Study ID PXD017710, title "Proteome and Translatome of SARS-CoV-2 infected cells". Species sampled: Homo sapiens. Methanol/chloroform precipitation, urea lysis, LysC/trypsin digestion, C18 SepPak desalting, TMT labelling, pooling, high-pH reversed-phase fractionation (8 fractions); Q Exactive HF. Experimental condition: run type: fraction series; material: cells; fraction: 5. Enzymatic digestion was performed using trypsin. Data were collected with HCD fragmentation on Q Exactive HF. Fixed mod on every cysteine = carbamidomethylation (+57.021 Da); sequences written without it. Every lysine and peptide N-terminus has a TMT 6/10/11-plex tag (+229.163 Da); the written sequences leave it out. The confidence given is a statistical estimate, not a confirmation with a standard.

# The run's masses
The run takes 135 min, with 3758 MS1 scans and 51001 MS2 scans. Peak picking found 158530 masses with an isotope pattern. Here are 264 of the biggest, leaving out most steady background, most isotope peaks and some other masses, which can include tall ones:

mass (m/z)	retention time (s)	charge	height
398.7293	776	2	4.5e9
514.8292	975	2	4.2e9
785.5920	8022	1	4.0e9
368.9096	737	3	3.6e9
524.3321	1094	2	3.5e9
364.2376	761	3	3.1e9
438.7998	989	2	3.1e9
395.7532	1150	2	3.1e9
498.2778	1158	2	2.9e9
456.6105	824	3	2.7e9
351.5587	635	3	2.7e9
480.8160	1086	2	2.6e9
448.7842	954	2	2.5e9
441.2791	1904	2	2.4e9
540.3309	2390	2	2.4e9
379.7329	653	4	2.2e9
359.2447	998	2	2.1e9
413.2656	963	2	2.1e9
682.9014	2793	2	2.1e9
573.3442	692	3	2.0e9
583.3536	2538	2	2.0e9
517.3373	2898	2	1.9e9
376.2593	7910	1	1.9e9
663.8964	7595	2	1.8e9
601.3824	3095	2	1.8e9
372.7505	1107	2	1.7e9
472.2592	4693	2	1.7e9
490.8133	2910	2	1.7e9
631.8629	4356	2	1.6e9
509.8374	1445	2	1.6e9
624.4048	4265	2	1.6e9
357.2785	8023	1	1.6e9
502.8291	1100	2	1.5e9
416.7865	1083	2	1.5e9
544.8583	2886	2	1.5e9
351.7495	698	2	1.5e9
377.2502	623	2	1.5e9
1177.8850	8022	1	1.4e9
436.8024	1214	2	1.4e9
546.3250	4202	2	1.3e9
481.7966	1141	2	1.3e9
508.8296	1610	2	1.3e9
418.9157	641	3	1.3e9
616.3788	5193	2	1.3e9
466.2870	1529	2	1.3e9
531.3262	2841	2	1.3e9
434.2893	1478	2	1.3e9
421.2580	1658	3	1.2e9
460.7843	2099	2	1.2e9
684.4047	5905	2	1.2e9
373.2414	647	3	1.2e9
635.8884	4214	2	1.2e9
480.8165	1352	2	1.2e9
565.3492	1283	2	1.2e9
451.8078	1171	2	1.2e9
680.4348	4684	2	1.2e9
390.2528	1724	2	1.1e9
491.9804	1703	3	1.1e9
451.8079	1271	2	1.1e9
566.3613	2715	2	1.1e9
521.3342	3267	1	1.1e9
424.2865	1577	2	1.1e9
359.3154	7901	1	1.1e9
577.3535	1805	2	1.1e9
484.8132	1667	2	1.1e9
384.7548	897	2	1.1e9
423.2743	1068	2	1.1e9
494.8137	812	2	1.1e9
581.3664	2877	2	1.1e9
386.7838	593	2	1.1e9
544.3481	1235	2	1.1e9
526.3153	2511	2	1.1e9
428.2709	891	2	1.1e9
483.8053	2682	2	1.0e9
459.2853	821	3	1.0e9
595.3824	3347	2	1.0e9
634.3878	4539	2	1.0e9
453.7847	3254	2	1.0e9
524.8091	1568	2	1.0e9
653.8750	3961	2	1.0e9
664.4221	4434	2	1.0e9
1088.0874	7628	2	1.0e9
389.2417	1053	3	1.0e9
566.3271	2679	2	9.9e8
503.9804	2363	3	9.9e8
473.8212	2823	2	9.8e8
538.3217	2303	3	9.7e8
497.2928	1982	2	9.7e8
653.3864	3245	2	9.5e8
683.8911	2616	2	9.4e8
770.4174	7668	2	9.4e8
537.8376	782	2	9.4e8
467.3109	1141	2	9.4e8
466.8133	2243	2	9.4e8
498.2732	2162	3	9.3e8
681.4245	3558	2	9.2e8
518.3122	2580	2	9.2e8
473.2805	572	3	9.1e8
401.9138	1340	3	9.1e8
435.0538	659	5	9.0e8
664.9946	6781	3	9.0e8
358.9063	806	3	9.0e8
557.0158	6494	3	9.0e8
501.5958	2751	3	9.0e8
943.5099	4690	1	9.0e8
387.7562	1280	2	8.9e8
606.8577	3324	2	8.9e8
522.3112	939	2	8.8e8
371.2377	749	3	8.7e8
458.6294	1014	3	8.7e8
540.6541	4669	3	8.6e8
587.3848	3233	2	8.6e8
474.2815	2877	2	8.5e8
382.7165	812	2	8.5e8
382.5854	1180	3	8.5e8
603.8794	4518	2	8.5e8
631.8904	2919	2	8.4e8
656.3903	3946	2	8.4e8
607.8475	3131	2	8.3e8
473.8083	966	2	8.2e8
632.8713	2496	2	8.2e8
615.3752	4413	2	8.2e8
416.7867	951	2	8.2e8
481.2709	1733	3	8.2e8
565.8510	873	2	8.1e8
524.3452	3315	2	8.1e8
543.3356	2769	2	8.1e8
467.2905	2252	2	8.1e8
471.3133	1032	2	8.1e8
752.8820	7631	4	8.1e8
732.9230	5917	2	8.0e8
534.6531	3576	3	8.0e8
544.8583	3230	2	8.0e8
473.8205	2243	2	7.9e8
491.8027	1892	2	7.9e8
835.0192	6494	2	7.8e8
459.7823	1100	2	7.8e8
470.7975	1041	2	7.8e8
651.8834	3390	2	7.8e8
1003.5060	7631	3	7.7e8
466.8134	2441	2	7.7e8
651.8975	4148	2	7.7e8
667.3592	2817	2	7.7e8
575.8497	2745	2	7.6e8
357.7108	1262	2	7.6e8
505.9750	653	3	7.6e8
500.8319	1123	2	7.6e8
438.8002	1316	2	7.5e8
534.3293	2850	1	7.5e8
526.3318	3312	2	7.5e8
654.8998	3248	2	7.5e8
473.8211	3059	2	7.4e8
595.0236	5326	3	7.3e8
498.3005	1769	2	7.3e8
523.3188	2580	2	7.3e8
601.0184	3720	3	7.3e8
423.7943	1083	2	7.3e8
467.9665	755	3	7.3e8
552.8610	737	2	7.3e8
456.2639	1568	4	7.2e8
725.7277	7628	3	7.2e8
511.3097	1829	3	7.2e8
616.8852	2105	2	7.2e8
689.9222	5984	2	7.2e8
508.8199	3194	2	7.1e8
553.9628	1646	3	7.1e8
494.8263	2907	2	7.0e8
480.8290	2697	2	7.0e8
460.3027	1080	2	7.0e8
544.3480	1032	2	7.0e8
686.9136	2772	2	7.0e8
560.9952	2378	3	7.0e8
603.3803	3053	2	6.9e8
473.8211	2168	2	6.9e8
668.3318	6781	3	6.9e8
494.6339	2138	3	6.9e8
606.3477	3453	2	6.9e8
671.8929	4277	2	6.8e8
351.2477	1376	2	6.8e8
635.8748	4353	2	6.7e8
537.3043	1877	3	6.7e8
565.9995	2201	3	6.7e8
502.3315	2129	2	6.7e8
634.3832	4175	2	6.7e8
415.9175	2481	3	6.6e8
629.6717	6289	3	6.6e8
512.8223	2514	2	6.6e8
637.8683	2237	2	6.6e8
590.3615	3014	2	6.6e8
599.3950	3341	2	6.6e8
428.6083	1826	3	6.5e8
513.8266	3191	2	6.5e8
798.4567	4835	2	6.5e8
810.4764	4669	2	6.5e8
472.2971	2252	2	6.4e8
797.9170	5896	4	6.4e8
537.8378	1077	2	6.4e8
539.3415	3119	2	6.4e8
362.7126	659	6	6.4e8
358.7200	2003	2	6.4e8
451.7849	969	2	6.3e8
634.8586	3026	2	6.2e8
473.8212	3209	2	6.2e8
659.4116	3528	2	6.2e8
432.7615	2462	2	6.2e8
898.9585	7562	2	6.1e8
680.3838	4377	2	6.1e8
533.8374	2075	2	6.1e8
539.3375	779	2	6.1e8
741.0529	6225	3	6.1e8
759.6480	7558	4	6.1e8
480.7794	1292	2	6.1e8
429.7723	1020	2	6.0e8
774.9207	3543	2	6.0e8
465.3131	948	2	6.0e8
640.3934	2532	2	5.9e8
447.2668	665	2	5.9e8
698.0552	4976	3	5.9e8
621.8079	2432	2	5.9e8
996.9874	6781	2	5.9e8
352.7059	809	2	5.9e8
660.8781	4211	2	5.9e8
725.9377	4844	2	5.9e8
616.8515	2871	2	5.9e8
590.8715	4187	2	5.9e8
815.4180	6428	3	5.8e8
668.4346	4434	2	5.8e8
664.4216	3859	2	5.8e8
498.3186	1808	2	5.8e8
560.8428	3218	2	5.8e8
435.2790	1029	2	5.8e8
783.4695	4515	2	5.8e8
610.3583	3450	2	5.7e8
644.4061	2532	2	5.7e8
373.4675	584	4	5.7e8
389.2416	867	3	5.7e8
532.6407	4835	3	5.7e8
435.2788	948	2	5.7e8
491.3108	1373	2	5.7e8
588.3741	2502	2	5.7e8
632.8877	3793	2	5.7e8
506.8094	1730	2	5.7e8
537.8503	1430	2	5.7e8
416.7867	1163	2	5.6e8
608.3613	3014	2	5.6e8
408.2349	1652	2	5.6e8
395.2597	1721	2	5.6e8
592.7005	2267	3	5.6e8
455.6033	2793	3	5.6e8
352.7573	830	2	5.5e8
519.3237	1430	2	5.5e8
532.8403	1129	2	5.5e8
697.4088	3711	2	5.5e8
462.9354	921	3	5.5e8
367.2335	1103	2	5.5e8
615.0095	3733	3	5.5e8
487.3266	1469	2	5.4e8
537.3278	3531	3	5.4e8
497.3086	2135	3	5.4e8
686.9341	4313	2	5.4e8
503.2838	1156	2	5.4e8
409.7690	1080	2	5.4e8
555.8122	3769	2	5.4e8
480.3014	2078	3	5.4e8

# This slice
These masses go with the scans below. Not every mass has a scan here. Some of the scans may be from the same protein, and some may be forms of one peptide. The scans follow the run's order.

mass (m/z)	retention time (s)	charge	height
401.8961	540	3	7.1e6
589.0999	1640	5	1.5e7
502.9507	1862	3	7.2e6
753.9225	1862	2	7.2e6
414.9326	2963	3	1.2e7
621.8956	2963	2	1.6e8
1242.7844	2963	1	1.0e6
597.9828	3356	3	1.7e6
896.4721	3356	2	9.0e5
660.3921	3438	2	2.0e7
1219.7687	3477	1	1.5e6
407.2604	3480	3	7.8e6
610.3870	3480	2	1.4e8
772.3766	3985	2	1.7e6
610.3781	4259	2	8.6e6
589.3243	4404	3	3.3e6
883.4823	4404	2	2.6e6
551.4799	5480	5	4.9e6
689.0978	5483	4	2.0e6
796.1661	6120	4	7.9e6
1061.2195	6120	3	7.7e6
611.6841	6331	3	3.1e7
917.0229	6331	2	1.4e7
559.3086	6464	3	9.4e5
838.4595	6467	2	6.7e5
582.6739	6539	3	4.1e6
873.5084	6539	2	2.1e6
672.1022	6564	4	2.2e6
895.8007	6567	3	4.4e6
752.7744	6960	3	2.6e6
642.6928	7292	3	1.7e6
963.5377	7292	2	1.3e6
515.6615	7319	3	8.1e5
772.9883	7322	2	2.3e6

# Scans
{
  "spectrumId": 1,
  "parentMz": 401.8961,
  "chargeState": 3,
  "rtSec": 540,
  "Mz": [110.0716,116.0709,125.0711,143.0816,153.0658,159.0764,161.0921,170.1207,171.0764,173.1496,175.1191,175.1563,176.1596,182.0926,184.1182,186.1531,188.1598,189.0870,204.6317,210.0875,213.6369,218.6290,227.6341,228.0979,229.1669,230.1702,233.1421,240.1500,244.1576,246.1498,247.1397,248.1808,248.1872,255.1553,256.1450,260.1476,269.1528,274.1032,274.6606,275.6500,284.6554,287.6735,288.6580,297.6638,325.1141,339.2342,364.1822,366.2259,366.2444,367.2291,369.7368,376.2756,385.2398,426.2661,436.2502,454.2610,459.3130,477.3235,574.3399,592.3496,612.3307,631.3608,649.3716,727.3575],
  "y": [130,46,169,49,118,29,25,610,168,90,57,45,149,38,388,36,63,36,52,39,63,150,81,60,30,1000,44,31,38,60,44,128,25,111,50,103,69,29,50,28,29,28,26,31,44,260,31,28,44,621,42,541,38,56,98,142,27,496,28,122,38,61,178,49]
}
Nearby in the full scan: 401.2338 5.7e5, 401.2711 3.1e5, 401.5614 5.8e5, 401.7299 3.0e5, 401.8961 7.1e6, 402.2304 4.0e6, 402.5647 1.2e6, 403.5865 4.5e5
Sequences that fit:
* HSTGDTK 0.99
From: Glutaminase kidney isoform, mitochondrial (GLS, O94925)
Peaks accounted for:
110.0716 → imm(H)
159.0764 → int TG
161.0921 → int ST-CO
171.0764 → int ST-H2O
184.1182 → b1++
189.0870 → int ST
218.6290 → b2-H2O++
227.6341 → b2++
230.1702 → cleaved tag
269.1528 → b3-H2O++
274.1032 → int TGD
287.6735 → y3-H2O++
297.6638 → b4-H2O++
339.2342 → a1
364.1822 → b5++
367.2291 → b1
376.2756 → y1
426.2661 → a2
436.2502 → b2-H2O
454.2610 → b2
459.3130 → y2-H2O
477.3235 → y2
574.3399 → y3-H2O
592.3496 → y3
612.3307 → b4
631.3608 → y4-H2O
649.3716 → y4
727.3575 → b5

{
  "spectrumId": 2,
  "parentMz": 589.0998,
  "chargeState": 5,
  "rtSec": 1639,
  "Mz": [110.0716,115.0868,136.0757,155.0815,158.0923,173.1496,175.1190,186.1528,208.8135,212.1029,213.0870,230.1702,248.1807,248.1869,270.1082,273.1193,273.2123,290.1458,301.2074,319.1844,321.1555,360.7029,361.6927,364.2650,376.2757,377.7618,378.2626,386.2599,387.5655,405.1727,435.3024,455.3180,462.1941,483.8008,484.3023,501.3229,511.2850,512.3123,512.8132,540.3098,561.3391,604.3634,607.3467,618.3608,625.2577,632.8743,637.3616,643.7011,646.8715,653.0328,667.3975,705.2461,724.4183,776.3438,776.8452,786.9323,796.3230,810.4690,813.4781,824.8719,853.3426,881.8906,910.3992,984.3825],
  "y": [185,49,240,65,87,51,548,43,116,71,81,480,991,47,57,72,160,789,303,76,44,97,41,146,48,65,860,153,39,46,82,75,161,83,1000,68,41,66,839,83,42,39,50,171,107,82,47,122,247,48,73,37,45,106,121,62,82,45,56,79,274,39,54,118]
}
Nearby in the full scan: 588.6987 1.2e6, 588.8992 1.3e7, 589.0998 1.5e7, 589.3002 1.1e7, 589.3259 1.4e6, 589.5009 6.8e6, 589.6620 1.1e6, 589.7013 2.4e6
Sequences that fit: none found

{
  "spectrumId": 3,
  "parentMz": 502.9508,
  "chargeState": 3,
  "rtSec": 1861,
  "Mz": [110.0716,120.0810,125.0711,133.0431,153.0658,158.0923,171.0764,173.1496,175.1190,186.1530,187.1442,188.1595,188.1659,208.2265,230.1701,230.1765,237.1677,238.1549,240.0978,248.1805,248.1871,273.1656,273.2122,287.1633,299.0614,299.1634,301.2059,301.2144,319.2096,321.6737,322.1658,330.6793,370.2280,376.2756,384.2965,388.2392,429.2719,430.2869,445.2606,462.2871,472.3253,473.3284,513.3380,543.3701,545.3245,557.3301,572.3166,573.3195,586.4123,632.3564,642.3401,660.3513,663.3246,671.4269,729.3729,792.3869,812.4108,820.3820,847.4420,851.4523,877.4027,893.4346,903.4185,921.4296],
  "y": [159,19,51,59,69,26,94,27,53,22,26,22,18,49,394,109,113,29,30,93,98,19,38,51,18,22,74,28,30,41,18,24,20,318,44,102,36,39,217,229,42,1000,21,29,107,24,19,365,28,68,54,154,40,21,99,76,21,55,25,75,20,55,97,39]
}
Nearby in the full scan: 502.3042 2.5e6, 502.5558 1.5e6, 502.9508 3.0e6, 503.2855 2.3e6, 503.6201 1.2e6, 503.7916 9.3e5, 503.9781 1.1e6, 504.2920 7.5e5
Sequences that fit:
* ASGQSCTLPK 0.99
From: Regulator of nonsense transcripts 3B (UPF3B, Q9BZI7)
Peaks accounted for:
133.0431 → imm(C(cam))
230.1701 → cleaved tag
237.1677 → y2++
273.2122 → a1
301.2059 → b1
370.2280 → b2-H2O
376.2756 → y1
388.2392 → b2
445.2606 → b3
473.3284 → y2
545.3245 → a4
573.3195 → b4
586.4123 → y3
632.3564 → a5
642.3401 → b5-H2O
660.3513 → b5
792.3869 → a6
820.3820 → b6
893.4346 → a7
903.4185 → b7-H2O
921.4296 → b7

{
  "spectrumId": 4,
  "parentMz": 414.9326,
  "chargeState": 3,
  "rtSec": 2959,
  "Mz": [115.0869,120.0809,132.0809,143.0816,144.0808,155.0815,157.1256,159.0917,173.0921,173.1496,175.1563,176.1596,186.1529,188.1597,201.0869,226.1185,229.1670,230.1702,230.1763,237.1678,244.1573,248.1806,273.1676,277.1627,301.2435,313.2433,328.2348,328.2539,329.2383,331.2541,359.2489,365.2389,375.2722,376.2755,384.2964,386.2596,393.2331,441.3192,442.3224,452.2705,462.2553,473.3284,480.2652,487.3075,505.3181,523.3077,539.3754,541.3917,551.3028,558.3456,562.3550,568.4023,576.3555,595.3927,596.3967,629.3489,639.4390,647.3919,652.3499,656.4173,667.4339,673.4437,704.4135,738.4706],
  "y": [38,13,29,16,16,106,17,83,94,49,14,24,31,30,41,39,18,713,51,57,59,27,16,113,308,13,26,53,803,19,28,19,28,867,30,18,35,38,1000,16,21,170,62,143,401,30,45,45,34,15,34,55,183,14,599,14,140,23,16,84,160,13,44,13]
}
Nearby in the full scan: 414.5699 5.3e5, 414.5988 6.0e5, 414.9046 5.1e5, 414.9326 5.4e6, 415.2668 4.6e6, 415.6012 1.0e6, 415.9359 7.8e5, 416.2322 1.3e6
Sequences that fit:
* VIPGAAEK 0.99
From: Septin-2 (SEPTIN2, Q15019)
Peaks accounted for:
115.0869 → int AA-CO
143.0816 → int AA
155.0815 → int PG
173.0921 → int AE-CO
201.0869 → int AE
226.1185 → int PGA
230.1702 → cleaved tag
244.1573 → y2-H2O++
301.2435 → a1
329.2383 → b1
359.2489 → y1-NH3
376.2755 → y1
442.3224 → b2
487.3075 → y2-H2O
505.3181 → y2
539.3754 → b3
558.3456 → y3-H2O
568.4023 → a4
576.3555 → y3
596.3967 → b4
639.4390 → a5
647.3919 → y4
667.4339 → b5
704.4135 → y5
738.4706 → b6

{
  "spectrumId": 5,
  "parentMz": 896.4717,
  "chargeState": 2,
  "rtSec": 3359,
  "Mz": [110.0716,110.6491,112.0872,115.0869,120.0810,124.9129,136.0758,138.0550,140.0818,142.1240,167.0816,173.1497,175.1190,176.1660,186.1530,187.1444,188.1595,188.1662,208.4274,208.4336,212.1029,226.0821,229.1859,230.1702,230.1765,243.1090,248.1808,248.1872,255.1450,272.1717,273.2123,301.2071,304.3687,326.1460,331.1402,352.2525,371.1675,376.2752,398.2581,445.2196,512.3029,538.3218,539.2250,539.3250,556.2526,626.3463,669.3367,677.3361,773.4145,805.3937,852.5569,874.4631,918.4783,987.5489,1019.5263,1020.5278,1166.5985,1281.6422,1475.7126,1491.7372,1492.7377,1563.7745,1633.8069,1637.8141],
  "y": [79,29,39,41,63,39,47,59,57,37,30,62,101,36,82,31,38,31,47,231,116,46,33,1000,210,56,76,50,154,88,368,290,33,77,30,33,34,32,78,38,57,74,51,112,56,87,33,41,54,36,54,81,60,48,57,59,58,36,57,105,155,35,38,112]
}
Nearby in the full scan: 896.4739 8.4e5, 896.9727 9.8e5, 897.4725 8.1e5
Sequences that fit:
* APNNFTIQNQYPR 0.99
From: Retrotransposon-derived protein PEG10 (PEG10, Q86TG7)
Peaks accounted for:
112.0872 → imm(R-NH3)
120.0810 → imm(F)
136.0758 → imm(Y)
175.1190 → y1
230.1702 → cleaved tag
255.1450 → y2-NH3
272.1717 → y2
273.2123 → a1
301.2071 → b1
326.1460 → int PNN
371.1675 → int QNQ
398.2581 → b2
512.3029 → b3
626.3463 → b4
677.3361 → y5
773.4145 → b5
805.3937 → y6
874.4631 → b6
918.4783 → y7
987.5489 → b7
1019.5263 → y8
1020.5278 → y8 isotope
1166.5985 → y9
1491.7372 → y12
1492.7377 → y12 isotope

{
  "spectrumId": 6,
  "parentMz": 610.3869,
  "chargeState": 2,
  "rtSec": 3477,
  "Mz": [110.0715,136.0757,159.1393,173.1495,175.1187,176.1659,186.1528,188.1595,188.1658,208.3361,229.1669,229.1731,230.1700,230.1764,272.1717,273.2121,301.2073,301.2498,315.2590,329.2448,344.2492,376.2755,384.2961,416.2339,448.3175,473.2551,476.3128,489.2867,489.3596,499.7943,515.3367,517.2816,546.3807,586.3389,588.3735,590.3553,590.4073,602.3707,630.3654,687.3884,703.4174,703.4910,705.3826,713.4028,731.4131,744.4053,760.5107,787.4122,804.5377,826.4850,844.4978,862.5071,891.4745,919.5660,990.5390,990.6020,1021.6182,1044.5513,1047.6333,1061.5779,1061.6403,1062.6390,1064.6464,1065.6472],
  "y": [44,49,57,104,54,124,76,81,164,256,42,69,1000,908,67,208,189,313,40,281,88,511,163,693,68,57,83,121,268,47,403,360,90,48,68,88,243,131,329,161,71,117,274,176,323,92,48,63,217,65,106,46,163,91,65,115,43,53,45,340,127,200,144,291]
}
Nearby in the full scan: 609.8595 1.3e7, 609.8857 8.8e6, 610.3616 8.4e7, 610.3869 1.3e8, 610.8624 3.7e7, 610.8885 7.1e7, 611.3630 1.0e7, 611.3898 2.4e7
Sequences that fit:
* ADTLTLK 0.99
From: Septin-2 (SEPTIN2, Q15019)
Peaks accounted for:
230.1700 → cleaved tag
273.2121 → a1
301.2073 → b1
376.2755 → y1
416.2339 → b2
489.2867 → a3
489.3596 → y2
517.2816 → b3
590.4073 → y3
602.3707 → a4
630.3654 → b4
703.4174 → a5
703.4910 → y4
713.4028 → b5-H2O
731.4131 → b5
804.5377 → y5
826.4850 → b6-H2O
844.4978 → b6
919.5660 → y6

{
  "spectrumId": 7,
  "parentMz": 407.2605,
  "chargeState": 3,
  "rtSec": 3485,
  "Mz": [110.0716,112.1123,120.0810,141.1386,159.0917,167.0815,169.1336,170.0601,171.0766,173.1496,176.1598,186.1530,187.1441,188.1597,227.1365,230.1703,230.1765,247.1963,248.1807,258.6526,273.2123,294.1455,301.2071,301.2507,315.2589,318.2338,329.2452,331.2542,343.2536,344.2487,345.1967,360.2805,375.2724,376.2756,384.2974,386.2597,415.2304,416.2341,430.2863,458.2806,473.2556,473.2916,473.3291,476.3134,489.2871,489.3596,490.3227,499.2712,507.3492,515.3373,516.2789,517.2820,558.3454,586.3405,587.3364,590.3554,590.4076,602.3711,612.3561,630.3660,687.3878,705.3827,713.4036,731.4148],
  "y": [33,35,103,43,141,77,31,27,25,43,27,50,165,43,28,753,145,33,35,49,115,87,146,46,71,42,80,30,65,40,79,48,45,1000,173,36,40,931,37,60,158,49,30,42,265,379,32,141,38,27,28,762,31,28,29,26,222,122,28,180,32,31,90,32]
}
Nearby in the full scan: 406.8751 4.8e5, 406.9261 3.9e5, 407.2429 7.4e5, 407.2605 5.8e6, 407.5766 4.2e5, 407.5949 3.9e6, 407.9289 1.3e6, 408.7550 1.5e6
The same neutral mass as scan 6, in a different charge state and at about the same time. The peaks in common include scan 6's b1, b2, b3, b4, b5, y1, y2 and y3.
Sequences that fit:
* ADTLTLK 0.99
From: Septin-2 (SEPTIN2, Q15019)
Peaks accounted for:
230.1703 → cleaved tag
273.2123 → a1
301.2071 → b1
376.2756 → y1
416.2341 → b2
489.2871 → a3
489.3596 → y2
499.2712 → b3-H2O
517.2820 → b3
590.4076 → y3
602.3711 → a4
612.3561 → b4-H2O
630.3660 → b4
713.4036 → b5-H2O
731.4148 → b5

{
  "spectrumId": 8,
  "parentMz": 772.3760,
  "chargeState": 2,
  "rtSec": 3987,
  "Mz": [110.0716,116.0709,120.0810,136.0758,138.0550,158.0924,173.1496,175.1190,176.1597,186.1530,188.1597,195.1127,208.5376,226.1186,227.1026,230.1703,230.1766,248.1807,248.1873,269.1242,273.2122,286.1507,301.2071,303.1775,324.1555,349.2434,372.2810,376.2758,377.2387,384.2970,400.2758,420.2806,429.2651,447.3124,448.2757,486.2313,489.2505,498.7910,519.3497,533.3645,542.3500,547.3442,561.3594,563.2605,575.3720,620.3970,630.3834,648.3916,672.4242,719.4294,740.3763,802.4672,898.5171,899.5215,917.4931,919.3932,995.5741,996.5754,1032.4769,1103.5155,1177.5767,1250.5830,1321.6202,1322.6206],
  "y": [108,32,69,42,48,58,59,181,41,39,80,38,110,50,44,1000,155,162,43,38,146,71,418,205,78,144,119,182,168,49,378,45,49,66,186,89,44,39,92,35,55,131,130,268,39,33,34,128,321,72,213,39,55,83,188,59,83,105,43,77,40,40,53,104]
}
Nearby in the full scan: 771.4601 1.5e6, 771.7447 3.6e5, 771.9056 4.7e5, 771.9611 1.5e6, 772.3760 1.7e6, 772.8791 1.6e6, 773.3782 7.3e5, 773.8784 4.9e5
Sequences that fit:
* FALSAM[+15.9949]DMEQR 0.98
From: Glutaminase kidney isoform, mitochondrial (GLS, O94925)
Peaks accounted for:
120.0810 → imm(F)
158.0924 → y1-NH3
175.1190 → y1
230.1703 → cleaved tag
286.1507 → y2-NH3
303.1775 → y2
349.2434 → a1
377.2387 → b1
420.2806 → a2
448.2757 → b2
533.3645 → a3
561.3594 → b3
563.2605 → y4
620.3970 → a4
630.3834 → b4-H2O
648.3916 → b4
719.4294 → b5
740.3763 → prec-CH4SO++
802.4672 → b6-CH4SO
917.4931 → b7-CH4SO
919.3932 → y8-CH4SO
1032.4769 → y9-CH4SO
1103.5155 → y10-CH4SO
1177.5767 → b9-CH4SO

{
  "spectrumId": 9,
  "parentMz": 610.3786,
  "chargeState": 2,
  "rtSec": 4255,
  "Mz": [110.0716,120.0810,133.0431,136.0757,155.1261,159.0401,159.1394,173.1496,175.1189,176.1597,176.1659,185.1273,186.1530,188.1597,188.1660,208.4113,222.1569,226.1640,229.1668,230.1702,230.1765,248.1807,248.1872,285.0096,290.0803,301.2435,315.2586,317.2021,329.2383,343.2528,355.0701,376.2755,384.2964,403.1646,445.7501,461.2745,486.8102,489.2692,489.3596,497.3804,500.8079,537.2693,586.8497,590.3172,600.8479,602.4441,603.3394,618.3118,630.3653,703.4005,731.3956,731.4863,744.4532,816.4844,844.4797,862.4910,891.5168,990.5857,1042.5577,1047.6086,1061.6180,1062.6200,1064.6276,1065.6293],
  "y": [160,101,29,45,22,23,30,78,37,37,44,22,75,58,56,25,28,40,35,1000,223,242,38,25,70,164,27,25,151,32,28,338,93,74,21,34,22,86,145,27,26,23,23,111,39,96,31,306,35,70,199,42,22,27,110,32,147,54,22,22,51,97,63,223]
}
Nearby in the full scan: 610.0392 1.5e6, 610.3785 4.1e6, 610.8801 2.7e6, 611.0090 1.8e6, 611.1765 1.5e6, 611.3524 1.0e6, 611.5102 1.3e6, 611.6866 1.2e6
Sequences that fit:
* MAGELIK 0.80
From: Probable ATP-dependent RNA helicase DDX53 (DDX53, Q86TM3), if the peptide is right
Peaks accounted for:
230.1702 → cleaved tag
376.2755 → y1
461.2745 → a3
489.2692 → b3
489.3596 → y2
590.3172 → a4
602.4441 → y3
618.3118 → b4
703.4005 → a5
731.3956 → b5
731.4863 → y4
816.4844 → a6
844.4797 → b6

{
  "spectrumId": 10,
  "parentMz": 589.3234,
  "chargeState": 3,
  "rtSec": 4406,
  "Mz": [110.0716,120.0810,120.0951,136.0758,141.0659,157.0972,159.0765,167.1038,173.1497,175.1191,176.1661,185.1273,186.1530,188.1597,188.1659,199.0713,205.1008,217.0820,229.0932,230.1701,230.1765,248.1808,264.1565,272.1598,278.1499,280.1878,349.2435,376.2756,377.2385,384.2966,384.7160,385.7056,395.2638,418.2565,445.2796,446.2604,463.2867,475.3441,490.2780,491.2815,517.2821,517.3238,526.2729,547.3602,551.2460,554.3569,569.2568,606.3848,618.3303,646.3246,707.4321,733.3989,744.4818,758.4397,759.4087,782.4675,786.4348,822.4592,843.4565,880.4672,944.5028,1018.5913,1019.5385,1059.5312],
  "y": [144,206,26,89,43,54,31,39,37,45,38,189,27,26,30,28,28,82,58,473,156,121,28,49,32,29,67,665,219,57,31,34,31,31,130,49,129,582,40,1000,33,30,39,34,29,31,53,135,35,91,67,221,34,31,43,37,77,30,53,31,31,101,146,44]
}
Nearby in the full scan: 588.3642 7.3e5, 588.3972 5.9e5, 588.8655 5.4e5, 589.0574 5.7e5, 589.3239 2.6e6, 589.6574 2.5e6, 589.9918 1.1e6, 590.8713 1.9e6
Sequences that fit:
* FNPPTGTDTMVK 0.99
From: Nuclear pore complex protein Nup98-Nup96 (NUP98, P52948)
Peaks accounted for:
120.0810 → imm(F)
141.0659 → int TG-H2O
159.0765 → int TG
199.0713 → int TD-H2O
217.0820 → int TD
230.1701 → cleaved tag
349.2435 → a1
376.2756 → y1
377.2385 → b1
463.2867 → a2
475.3441 → y2
491.2815 → b2
569.2568 → int PPTGTD
606.3848 → y3
707.4321 → y4
758.4397 → a5
786.4348 → b5
822.4592 → y5
843.4565 → b6
944.5028 → b7
1059.5312 → b8

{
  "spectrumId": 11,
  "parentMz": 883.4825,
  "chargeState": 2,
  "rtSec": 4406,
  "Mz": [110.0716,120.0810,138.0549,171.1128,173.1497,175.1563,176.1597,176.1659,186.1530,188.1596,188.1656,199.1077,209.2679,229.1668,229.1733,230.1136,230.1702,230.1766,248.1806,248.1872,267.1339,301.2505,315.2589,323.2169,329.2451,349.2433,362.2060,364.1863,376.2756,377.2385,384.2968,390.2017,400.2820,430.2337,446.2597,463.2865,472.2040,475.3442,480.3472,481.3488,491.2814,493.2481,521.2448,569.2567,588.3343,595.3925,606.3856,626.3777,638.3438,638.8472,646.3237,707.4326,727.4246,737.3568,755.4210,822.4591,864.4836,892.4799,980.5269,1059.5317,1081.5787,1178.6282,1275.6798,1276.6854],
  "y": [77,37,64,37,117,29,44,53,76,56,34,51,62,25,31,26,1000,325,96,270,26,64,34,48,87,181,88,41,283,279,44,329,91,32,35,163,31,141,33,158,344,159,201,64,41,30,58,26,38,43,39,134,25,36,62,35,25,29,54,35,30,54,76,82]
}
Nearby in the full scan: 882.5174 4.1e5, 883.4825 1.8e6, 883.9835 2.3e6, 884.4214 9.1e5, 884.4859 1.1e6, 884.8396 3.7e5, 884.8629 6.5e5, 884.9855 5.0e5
Same neutral mass as scan 10, in a different charge state and at about the same time. Shared peaks include that scan's b1, b2, b8, y1, y2, y3, y4 and y5.
Sequences that fit:
* FNPPTGTDTMVK 0.99
From: Nuclear pore complex protein Nup98-Nup96 (NUP98, P52948)
Peaks accounted for:
120.0810 → imm(F)
230.1702 → cleaved tag
349.2433 → a1
376.2756 → y1
377.2385 → b1
463.2865 → a2
472.2040 → int PTGTD
475.3442 → y2
491.2814 → b2
569.2567 → int PPTGTD
588.3343 → b3
606.3856 → y3
638.3438 → y10++
638.8472 → y10++ isotope
707.4326 → y4
822.4591 → y5
980.5269 → y7
1059.5317 → b8
1081.5787 → y8
1178.6282 → y9
1275.6798 → y10
1276.6854 → y10 isotope

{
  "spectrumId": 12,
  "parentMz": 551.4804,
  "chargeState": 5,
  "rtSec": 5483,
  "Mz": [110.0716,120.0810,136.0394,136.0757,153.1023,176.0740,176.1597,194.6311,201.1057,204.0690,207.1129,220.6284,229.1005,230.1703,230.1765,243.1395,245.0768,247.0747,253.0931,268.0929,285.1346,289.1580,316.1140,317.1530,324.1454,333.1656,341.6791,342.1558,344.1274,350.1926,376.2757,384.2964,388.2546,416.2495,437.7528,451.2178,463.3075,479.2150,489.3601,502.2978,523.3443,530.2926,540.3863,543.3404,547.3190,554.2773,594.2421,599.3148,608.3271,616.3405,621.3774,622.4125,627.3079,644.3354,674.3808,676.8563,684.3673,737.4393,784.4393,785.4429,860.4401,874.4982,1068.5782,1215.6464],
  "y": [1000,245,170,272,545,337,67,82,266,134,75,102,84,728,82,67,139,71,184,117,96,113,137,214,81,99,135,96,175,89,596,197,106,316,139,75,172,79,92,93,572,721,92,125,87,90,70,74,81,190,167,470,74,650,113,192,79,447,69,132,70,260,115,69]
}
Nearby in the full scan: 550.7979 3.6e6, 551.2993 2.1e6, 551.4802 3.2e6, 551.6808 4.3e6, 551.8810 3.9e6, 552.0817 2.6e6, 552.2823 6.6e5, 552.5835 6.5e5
Sequences that fit:
* WNNTPMDEALHFGHHDVFK 0.99
From: Glutaminase kidney isoform, mitochondrial (GLS, O94925)
Peaks accounted for:
110.0716 → imm(H)
120.0810 → imm(F)
201.1057 → int PM-CO
229.1005 → int PM
230.1703 → cleaved tag
245.0768 → int DE
247.0747 → int MD
253.0931 → int HD
285.1346 → int HF
316.1140 → int DEA
342.1558 → int HFG
344.1274 → int PMD
376.2757 → y1
388.2546 → a1
416.2495 → b1
437.7528 → y5++
479.2150 → int HFGH
502.2978 → a2
523.3443 → y2
530.2926 → b2
608.3271 → y8++
616.3405 → a3
622.4125 → y3
644.3354 → b3
676.8563 → y9++
737.4393 → y4
874.4982 → y5
1068.5782 → y7
1215.6464 → y8

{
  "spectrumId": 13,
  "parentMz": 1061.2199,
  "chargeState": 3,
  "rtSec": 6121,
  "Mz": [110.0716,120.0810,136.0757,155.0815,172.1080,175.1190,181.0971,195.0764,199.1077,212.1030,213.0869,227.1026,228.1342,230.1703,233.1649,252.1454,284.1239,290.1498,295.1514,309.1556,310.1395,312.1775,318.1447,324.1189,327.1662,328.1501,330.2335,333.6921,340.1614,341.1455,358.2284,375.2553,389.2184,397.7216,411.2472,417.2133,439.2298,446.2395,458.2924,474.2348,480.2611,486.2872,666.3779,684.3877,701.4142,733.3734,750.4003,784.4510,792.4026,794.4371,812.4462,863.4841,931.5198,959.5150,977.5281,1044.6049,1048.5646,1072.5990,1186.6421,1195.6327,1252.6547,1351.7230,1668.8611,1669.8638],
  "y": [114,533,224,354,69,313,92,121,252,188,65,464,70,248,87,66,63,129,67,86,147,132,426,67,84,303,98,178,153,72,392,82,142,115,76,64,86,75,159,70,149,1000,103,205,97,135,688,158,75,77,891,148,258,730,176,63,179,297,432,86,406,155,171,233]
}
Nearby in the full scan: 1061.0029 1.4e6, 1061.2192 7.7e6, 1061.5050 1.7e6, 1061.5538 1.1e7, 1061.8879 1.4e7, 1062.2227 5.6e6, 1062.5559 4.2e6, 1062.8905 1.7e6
Sequences that fit:
* QQPTQFINPETPGYVGFANLPNQVHR 0.99
From: Septin-2 (SEPTIN2, Q15019)
Peaks accounted for:
110.0716 → imm(H)
120.0810 → imm(F)
136.0757 → imm(Y)
155.0815 → int PG
175.1190 → y1
181.0971 → int PT-H2O
199.1077 → int PT
212.1030 → int NP
227.1026 → int PE
228.1342 → int IN
230.1703 → cleaved tag
295.1514 → y2-NH3
309.1556 → int QPT-H2O
310.1395 → int PET-H2O
312.1775 → y2
318.1447 → int PGY
327.1662 → int QPT
328.1501 → int PET
330.2335 → a1
340.1614 → int PNQ
341.1455 → int NPE
358.2284 → b1
389.2184 → int QFI
411.2472 → y3
417.2133 → int PGYV
439.2298 → int NLPN
446.2395 → int FANL
458.2924 → a2
474.2348 → int PTQF
486.2872 → b2
666.3779 → b4-H2O
684.3877 → b4
733.3734 → y6-NH3
750.4003 → y6
784.4510 → a5
794.4371 → b5-H2O
812.4462 → b5
863.4841 → y7
931.5198 → a6
959.5150 → b6
977.5281 → y8
1044.6049 → a7
1048.5646 → y9
1072.5990 → b7
1186.6421 → b8
1195.6327 → y10
1252.6547 → y11
1351.7230 → y12
1668.8611 → y15
1669.8638 → y15 isotope

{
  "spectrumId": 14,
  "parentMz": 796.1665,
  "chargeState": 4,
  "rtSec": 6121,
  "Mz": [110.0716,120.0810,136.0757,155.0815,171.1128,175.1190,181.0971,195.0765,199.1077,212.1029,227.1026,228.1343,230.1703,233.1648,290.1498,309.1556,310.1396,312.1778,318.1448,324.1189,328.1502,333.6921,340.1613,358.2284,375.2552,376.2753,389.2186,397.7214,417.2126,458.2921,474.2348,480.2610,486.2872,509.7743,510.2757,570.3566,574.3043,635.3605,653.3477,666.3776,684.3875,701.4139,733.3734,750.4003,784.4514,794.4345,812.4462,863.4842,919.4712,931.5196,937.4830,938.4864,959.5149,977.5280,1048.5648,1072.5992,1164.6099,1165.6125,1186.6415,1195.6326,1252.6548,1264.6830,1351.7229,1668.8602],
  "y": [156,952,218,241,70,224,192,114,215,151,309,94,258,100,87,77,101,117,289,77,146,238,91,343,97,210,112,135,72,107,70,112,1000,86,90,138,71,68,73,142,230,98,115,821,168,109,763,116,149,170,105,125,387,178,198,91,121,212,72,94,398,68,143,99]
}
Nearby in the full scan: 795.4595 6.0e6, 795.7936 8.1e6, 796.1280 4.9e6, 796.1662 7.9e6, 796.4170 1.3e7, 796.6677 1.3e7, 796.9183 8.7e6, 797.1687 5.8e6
The same neutral mass as scan 13, in a different charge state and at about the same time. Shared peaks include that scan's y6, y7, y8, y9, y10, y11, y12 and y15.
Sequences that fit:
* QQPTQFINPETPGYVGFANLPNQVHR 0.99
From: Septin-2 (SEPTIN2, Q15019)
Peaks accounted for:
110.0716 → imm(H)
120.0810 → imm(F)
136.0757 → imm(Y)
155.0815 → int PG
171.1128 → int PT-CO
175.1190 → y1
181.0971 → int PT-H2O
199.1077 → int PT
212.1029 → int NP
227.1026 → int PE
228.1343 → int IN
230.1703 → cleaved tag
310.1396 → int PET-H2O
312.1778 → y2
318.1448 → int PGY
328.1502 → int PET
340.1613 → int PNQ
358.2284 → b1
389.2186 → int QFI
417.2126 → int PGYV
458.2921 → a2
474.2348 → int PTQF
486.2872 → b2
653.3477 → y5
666.3776 → b4-H2O
684.3875 → b4
733.3734 → y6-NH3
750.4003 → y6
784.4514 → a5
794.4345 → b5-H2O
812.4462 → b5
863.4842 → y7
931.5196 → a6
959.5149 → b6
977.5280 → y8
1048.5648 → y9
1072.5992 → b7
1186.6415 → b8
1195.6326 → y10
1252.6548 → y11
1351.7229 → y12
1668.8602 → y15
Probably co-isolated: YLEGTGSVAGVVLLPEGHK, 3+, precursor 795.46. Ions: y1 376.2753, y3 570.3566, b3 635.3605, b7 937.4830, b10 1164.6099

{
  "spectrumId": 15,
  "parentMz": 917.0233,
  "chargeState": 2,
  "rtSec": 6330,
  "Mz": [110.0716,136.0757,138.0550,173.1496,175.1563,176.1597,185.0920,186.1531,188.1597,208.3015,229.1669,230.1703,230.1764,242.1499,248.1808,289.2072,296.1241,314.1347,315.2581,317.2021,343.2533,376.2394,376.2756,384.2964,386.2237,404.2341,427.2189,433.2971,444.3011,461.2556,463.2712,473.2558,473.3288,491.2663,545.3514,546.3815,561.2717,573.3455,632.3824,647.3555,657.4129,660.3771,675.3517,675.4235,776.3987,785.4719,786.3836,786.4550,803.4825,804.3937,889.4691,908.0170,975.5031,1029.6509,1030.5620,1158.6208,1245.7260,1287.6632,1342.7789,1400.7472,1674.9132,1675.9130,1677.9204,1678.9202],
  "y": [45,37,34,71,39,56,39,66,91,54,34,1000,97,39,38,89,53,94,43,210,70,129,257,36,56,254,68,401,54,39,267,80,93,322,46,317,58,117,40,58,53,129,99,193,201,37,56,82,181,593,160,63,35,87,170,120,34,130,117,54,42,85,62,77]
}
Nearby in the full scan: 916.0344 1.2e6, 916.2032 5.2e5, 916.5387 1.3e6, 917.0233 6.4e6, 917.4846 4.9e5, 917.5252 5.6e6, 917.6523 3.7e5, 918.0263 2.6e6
Sequences that fit:
* SSSPSEILQELGK 0.99
From: Glutaminase kidney isoform, mitochondrial (GLS, O94925)
Peaks accounted for:
185.0920 → int SP
230.1703 → cleaved tag
242.1499 → int LQ
289.2072 → a1
296.1241 → int PSE-H2O
314.1347 → int PSE
317.2021 → b1
376.2394 → a2
376.2756 → y1
386.2237 → b2-H2O
404.2341 → b2
427.2189 → int PSEI
433.2971 → y2
463.2712 → a3
473.2558 → b3-H2O
491.2663 → b3
546.3815 → y3
647.3555 → a5
657.4129 → y4-H2O
675.3517 → b5
675.4235 → y4
776.3987 → a6
785.4719 → y5-H2O
786.3836 → b6-H2O
786.4550 → y5-NH3
803.4825 → y5
804.3937 → b6
908.0170 → prec-H2O++
1029.6509 → y7
1030.5620 → b8
1158.6208 → b9
1245.7260 → y9
1287.6632 → b10
1342.7789 → y10
1400.7472 → b11

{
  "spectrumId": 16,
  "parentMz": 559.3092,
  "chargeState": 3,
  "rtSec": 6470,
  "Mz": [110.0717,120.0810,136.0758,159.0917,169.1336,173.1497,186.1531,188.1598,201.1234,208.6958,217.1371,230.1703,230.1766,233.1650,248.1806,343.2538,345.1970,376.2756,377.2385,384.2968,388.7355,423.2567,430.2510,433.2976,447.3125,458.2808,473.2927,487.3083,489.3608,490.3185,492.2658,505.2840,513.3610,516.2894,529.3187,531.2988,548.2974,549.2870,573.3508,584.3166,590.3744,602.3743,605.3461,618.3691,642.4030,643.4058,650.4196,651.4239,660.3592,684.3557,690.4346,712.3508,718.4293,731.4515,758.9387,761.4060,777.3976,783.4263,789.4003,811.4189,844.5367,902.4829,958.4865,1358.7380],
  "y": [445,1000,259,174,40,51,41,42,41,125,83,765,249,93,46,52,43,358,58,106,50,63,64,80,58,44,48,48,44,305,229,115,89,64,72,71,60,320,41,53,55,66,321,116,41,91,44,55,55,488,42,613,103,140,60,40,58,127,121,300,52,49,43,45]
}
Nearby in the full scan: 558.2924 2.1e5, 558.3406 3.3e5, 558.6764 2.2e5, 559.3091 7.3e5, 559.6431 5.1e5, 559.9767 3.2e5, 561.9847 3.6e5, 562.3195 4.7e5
Sequences that fit:
* FDGYVFLDNK 0.99
From: Regulator of nonsense transcripts 3B (UPF3B, Q9BZI7)
Peaks accounted for:
120.0810 → imm(F)
136.0758 → imm(Y)
230.1703 → cleaved tag
376.2756 → y1
377.2385 → b1
473.2927 → y2-NH3
490.3185 → y2
492.2658 → b2
549.2870 → b3
584.3166 → y8-NH3++
605.3461 → y3
684.3557 → a4
712.3508 → b4
718.4293 → y4
783.4263 → a5
811.4189 → b5
958.4865 → b6

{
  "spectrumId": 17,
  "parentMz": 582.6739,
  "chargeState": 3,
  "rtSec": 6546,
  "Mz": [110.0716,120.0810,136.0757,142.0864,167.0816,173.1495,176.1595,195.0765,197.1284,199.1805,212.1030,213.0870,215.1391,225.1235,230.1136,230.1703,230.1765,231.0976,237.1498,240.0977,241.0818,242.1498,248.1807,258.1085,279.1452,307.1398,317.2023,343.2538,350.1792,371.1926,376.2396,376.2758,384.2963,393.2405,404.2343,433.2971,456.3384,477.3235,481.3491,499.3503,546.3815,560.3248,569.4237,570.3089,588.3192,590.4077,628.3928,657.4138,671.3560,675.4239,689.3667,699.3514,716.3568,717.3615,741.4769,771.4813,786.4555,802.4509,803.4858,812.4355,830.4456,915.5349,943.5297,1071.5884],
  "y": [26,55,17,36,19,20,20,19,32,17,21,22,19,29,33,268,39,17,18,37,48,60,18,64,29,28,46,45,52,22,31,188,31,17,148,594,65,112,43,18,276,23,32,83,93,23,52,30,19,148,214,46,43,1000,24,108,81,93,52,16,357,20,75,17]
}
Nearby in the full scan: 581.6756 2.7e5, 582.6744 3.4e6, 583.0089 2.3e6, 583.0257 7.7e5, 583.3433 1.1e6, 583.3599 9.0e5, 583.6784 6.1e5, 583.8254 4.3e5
Against scan 15, the neutral mass is about 87.03 Da lighter. Recurring here: scan 15's b1, b2, y1, y2, y3, y4 and y5. Shifted by that mass: that scan's b5 to 588.3192 (b4 here), b6 to 717.3615 (b5 here), b8 to 943.5297 (b7 here), b9 to 1071.5884 (b8 here).
Sequences that fit:
* SSPSEILQELGK 0.99
From: Glutaminase kidney isoform, mitochondrial (GLS, O94925)
Peaks accounted for:
230.1136 → int QE-CO
230.1703 → cleaved tag
240.0977 → int QE-H2O
242.1498 → int LQ
258.1085 → int QE
317.2023 → b1
371.1926 → int LQE
376.2396 → a2
376.2758 → y1
393.2405 → y5-H2O++
404.2343 → b2
433.2971 → y2
546.3815 → y3
560.3248 → a4
570.3089 → b4-H2O
588.3192 → b4
657.4138 → y4-H2O
675.4239 → y4
689.3667 → a5
699.3514 → b5-H2O
717.3615 → b5
786.4555 → y5-NH3
802.4509 → a6
803.4858 → y5
812.4355 → b6-H2O
830.4456 → b6
915.5349 → a7
943.5297 → b7
1071.5884 → b8

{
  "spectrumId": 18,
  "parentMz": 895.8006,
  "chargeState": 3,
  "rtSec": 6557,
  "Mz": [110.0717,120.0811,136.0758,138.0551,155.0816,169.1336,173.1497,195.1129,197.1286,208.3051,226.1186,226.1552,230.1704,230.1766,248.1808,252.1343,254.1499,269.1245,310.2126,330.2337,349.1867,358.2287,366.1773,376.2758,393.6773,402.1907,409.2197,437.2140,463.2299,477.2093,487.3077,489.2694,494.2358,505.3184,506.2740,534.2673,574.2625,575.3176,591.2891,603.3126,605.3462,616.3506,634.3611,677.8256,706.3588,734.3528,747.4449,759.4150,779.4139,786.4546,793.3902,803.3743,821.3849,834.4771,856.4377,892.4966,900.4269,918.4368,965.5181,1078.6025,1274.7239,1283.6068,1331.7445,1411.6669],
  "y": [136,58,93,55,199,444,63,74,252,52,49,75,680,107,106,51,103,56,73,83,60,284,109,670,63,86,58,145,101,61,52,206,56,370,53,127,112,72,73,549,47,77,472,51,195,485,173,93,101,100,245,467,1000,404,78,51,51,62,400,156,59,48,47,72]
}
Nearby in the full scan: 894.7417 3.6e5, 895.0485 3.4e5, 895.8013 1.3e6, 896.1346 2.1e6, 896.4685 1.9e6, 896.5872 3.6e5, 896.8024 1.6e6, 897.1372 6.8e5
Sequences that fit:
* QMNMSPPPGNAGPVIMSIEEK 0.99
From: Polyadenylate-binding protein 2 (PABPN1, Q86U42) (or a close relative)
Peaks accounted for:
155.0816 → int PG
169.1336 → int PV-CO
195.1129 → int PP
197.1286 → int PV
226.1186 → int AGP
230.1704 → cleaved tag
252.1343 → int PPG
254.1499 → int GPV
269.1245 → int PGN
310.2126 → int PVI
330.2337 → a1
349.1867 → int PPPG
358.2287 → b1
366.1773 → int PPGN
376.2758 → y1
437.2140 → int PPGNA
463.2299 → int PPPGN
487.3077 → y2-H2O
489.2694 → b2
494.2358 → int PPGNAG
505.3184 → y2
534.2673 → int PPPGNA
575.3176 → a3
603.3126 → b3
616.3506 → y3-H2O
634.3611 → y3
706.3588 → a4
734.3528 → b4
747.4449 → y4
793.3902 → a5
803.3743 → b5-H2O
821.3849 → b5
834.4771 → y5
900.4269 → b6-H2O
918.4368 → b6
965.5181 → y6
1078.6025 → y7
1274.7239 → y9
1283.6068 → b10
1331.7445 → y10
1411.6669 → b12

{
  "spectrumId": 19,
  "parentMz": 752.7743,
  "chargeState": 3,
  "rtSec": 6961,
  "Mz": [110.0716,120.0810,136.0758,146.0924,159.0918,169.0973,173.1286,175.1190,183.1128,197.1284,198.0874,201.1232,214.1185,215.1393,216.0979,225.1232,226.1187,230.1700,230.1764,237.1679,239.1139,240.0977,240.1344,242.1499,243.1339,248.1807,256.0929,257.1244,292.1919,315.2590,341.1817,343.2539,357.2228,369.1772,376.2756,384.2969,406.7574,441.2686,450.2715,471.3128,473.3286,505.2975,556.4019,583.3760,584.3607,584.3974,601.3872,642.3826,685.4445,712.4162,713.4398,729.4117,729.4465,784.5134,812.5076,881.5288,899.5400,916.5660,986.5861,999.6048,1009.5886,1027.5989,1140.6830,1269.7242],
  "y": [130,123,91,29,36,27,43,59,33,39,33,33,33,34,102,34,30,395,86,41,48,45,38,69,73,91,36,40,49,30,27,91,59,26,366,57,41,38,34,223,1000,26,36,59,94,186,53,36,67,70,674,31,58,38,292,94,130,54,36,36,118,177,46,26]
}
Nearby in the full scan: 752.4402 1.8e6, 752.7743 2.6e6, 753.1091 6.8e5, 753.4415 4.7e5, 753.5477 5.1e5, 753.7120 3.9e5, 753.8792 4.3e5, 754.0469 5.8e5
Sequences that fit:
* LQLEVSQLEGSLQQPK selected as M+1 0.99
From: Nonsense-mediated mRNA decay factor SMG5 (SMG5, Q9UPR3)
Peaks accounted for:
173.1286 → int SL-CO
183.1128 → int SL-H2O
198.0874 → int SQ-H2O
201.1232 → int SL
215.1393 → int LE-CO
216.0979 → int SQ
225.1232 → int LE-H2O
226.1187 → int QP
230.1700 → cleaved tag
237.1679 → y2++
242.1499 → int QL
243.1339 → int LE
257.1244 → int QQ
315.2590 → a1
343.2539 → b1
376.2756 → y1
471.3128 → b2
473.3286 → y2
556.4019 → a3
583.3760 → y3-H2O
584.3607 → y3-NH3
584.3974 → b3
601.3872 → y3
685.4445 → a4
712.4162 → y4-NH3
713.4398 → b4
729.4465 → y4
784.5134 → a5
812.5076 → b5
881.5288 → b6-H2O
899.5400 → b6
986.5861 → y7
999.6048 → a7
1009.5886 → b7-H2O
1027.5989 → b7
1140.6830 → b8
1269.7242 → b9

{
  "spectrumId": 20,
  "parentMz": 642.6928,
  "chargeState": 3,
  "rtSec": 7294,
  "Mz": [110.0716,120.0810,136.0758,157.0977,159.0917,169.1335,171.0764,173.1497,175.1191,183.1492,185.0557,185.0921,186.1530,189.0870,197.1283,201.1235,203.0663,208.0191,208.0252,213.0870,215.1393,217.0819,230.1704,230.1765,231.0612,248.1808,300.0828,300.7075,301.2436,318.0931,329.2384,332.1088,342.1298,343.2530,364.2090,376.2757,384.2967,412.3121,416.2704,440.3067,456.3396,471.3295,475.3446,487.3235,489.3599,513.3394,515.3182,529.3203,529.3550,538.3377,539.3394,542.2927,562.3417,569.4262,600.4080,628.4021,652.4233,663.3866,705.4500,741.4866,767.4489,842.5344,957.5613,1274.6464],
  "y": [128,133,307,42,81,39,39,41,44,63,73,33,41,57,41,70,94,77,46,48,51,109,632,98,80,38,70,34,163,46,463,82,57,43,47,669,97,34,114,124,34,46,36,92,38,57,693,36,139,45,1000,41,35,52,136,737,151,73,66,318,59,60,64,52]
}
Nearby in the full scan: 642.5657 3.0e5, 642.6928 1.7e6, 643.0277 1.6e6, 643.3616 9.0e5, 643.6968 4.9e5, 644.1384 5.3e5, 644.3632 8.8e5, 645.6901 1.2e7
Sequences that fit:
* VWILTDDSDIYK 0.99
From: WD repeat-containing protein 75 (WDR75, Q8IWA0)
Peaks accounted for:
136.0758 → imm(Y)
159.0917 → imm(W)
185.0557 → int DS-H2O
189.0870 → int TD-CO
197.1283 → int LT-H2O
203.0663 → int DS
215.1393 → int LT
217.0819 → int TD
230.1704 → cleaved tag
231.0612 → int DD
300.0828 → int DDS-H2O
301.2436 → a1
318.0931 → int DDS
329.2384 → b1
332.1088 → int TDD
376.2757 → y1
487.3235 → a2
515.3182 → b2
539.3394 → y2
600.4080 → a3
628.4021 → b3
652.4233 → y3
741.4866 → b4
767.4489 → y4
842.5344 → b5
957.5613 → b6
1274.6464 → b9

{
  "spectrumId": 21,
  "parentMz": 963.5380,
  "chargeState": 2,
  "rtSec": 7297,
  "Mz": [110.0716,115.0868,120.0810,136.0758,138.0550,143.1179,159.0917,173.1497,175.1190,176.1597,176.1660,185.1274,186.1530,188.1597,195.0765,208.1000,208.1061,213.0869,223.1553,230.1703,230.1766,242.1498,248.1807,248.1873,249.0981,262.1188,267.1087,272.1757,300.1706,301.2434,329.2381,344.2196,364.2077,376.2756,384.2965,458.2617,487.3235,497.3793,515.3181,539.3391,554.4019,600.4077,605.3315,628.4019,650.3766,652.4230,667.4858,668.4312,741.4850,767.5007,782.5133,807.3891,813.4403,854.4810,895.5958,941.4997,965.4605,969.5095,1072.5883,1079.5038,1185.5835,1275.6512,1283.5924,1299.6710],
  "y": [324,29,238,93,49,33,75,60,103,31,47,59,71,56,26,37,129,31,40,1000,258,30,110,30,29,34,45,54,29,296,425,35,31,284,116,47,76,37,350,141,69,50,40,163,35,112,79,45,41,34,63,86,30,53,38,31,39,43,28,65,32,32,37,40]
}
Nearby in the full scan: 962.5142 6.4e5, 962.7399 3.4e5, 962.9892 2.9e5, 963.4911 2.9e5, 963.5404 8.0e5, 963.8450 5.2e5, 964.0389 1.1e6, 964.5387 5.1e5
The same neutral mass as scan 20, in a different charge state and at about the same time. Shared peaks include scan 20's b1, b2, b3, b4, y1, y2 and y3.
Sequences that fit:
* VWILTDDSDIYK 0.99
From: WD repeat-containing protein 75 (WDR75, Q8IWA0)
Peaks accounted for:
136.0758 → imm(Y)
159.0917 → imm(W)
230.1703 → cleaved tag
301.2434 → a1
329.2381 → b1
376.2756 → y1
487.3235 → a2
515.3181 → b2
539.3391 → y2
600.4077 → a3
628.4019 → b3
652.4230 → y3
741.4850 → b4
854.4810 → y5
969.5095 → y6
1072.5883 → b7
1185.5835 → y8

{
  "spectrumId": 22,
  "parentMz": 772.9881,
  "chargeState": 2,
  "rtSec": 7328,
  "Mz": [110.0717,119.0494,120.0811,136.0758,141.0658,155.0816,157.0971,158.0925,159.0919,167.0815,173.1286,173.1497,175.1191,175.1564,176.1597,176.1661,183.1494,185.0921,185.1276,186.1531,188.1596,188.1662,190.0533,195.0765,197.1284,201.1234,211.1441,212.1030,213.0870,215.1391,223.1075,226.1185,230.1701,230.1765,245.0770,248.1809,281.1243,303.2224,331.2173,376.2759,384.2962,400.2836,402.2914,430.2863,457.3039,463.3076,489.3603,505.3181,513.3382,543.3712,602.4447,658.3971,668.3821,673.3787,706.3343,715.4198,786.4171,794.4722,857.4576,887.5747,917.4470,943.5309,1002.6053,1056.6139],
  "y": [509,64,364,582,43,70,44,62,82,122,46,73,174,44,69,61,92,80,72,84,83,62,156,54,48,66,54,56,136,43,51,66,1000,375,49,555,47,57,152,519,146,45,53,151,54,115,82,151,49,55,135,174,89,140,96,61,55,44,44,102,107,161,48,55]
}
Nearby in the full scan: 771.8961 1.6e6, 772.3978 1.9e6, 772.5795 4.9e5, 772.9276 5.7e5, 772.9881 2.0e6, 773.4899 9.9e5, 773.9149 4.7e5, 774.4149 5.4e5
Sequences that fit:
* TVIDGLDLLK 0.99
From: Nonsense-mediated mRNA decay factor SMG5 (SMG5, Q9UPR3)
Peaks accounted for:
230.1701 → cleaved tag
303.2224 → a1
331.2173 → b1
376.2759 → y1
402.2914 → a2
430.2863 → b2
489.3603 → y2
543.3712 → b3
602.4447 → y3
658.3971 → b4
715.4198 → b5
887.5747 → y6
943.5309 → b7
1002.6053 → y7
1056.6139 → b8

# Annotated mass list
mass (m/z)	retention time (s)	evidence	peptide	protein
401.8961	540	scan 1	HSTGDTK	GLS
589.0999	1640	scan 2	unknown	-
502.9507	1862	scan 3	ASGQSCTLPK	UPF3B
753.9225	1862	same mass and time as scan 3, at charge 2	ASGQSCTLPK	UPF3B
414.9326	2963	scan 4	VIPGAAEK	SEPTIN2
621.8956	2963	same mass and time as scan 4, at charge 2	VIPGAAEK	SEPTIN2
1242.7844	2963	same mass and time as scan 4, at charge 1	VIPGAAEK	SEPTIN2
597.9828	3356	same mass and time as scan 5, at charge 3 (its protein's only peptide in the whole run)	APNNFTIQNQYPR	PEG10 (rests on one peptide)
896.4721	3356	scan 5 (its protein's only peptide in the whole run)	APNNFTIQNQYPR	PEG10 (rests on one peptide)
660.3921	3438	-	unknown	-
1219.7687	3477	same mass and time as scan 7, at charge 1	ADTLTLK	SEPTIN2
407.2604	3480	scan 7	ADTLTLK	SEPTIN2
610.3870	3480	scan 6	ADTLTLK	SEPTIN2
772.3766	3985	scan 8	FALSAM[+15.9949]DMEQR	GLS
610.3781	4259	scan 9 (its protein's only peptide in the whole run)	MAGELIK (uncertain)	DDX53, if the peptide is right (rests on one peptide)
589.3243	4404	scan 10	FNPPTGTDTMVK	NUP98
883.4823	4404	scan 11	FNPPTGTDTMVK	NUP98
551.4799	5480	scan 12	WNNTPMDEALHFGHHDVFK	GLS
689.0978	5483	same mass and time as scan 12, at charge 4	WNNTPMDEALHFGHHDVFK	GLS
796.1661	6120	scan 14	QQPTQFINPETPGYVGFANLPNQVHR	SEPTIN2
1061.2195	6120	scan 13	QQPTQFINPETPGYVGFANLPNQVHR	SEPTIN2
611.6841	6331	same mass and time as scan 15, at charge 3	SSSPSEILQELGK	GLS
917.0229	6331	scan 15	SSSPSEILQELGK	GLS
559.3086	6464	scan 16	FDGYVFLDNK	UPF3B
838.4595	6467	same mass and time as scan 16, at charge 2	FDGYVFLDNK	UPF3B
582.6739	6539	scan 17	SSPSEILQELGK	GLS
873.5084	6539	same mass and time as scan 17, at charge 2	SSPSEILQELGK	GLS
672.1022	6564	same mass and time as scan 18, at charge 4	QMNMSPPPGNAGPVIMSIEEK	PABPN1 (or a close relative)
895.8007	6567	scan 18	QMNMSPPPGNAGPVIMSIEEK	PABPN1 (or a close relative)
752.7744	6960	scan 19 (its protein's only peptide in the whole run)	LQLEVSQLEGSLQQPK selected as M+1	SMG5 (rests on one peptide)
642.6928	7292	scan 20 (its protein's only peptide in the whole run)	VWILTDDSDIYK	WDR75 (rests on one peptide)
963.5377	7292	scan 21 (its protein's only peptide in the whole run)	VWILTDDSDIYK	WDR75 (rests on one peptide)
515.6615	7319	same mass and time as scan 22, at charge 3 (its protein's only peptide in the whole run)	TVIDGLDLLK	SMG5 (rests on one peptide)
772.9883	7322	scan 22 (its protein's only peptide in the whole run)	TVIDGLDLLK	SMG5 (rests on one peptide)

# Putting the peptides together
- Scans 1, 8, 12, 15 and 17: 5 peptides of Glutaminase kidney isoform, mitochondrial (GLS, O94925). These scans cover residues 73-85, 273-279, 572-582 and 619-637 of its 669 residues.
- Scans 3 and 16: 2 peptides of Regulator of nonsense transcripts 3B (UPF3B, Q9BZI7). These scans cover residues 114-123 and 314-323 of its 483 residues.
- Scans 4, 6, 7, 13 and 14: 3 peptides of Septin-2 (SEPTIN2, Q15019). These scans cover residues 4-29, 67-74 and 184-190 of its 361 residues.
- Scans 19 and 22: 2 peptides of Nonsense-mediated mRNA decay factor SMG5 (SMG5, Q9UPR3). These scans cover residues 833-848 and 887-896 of its 1016 residues.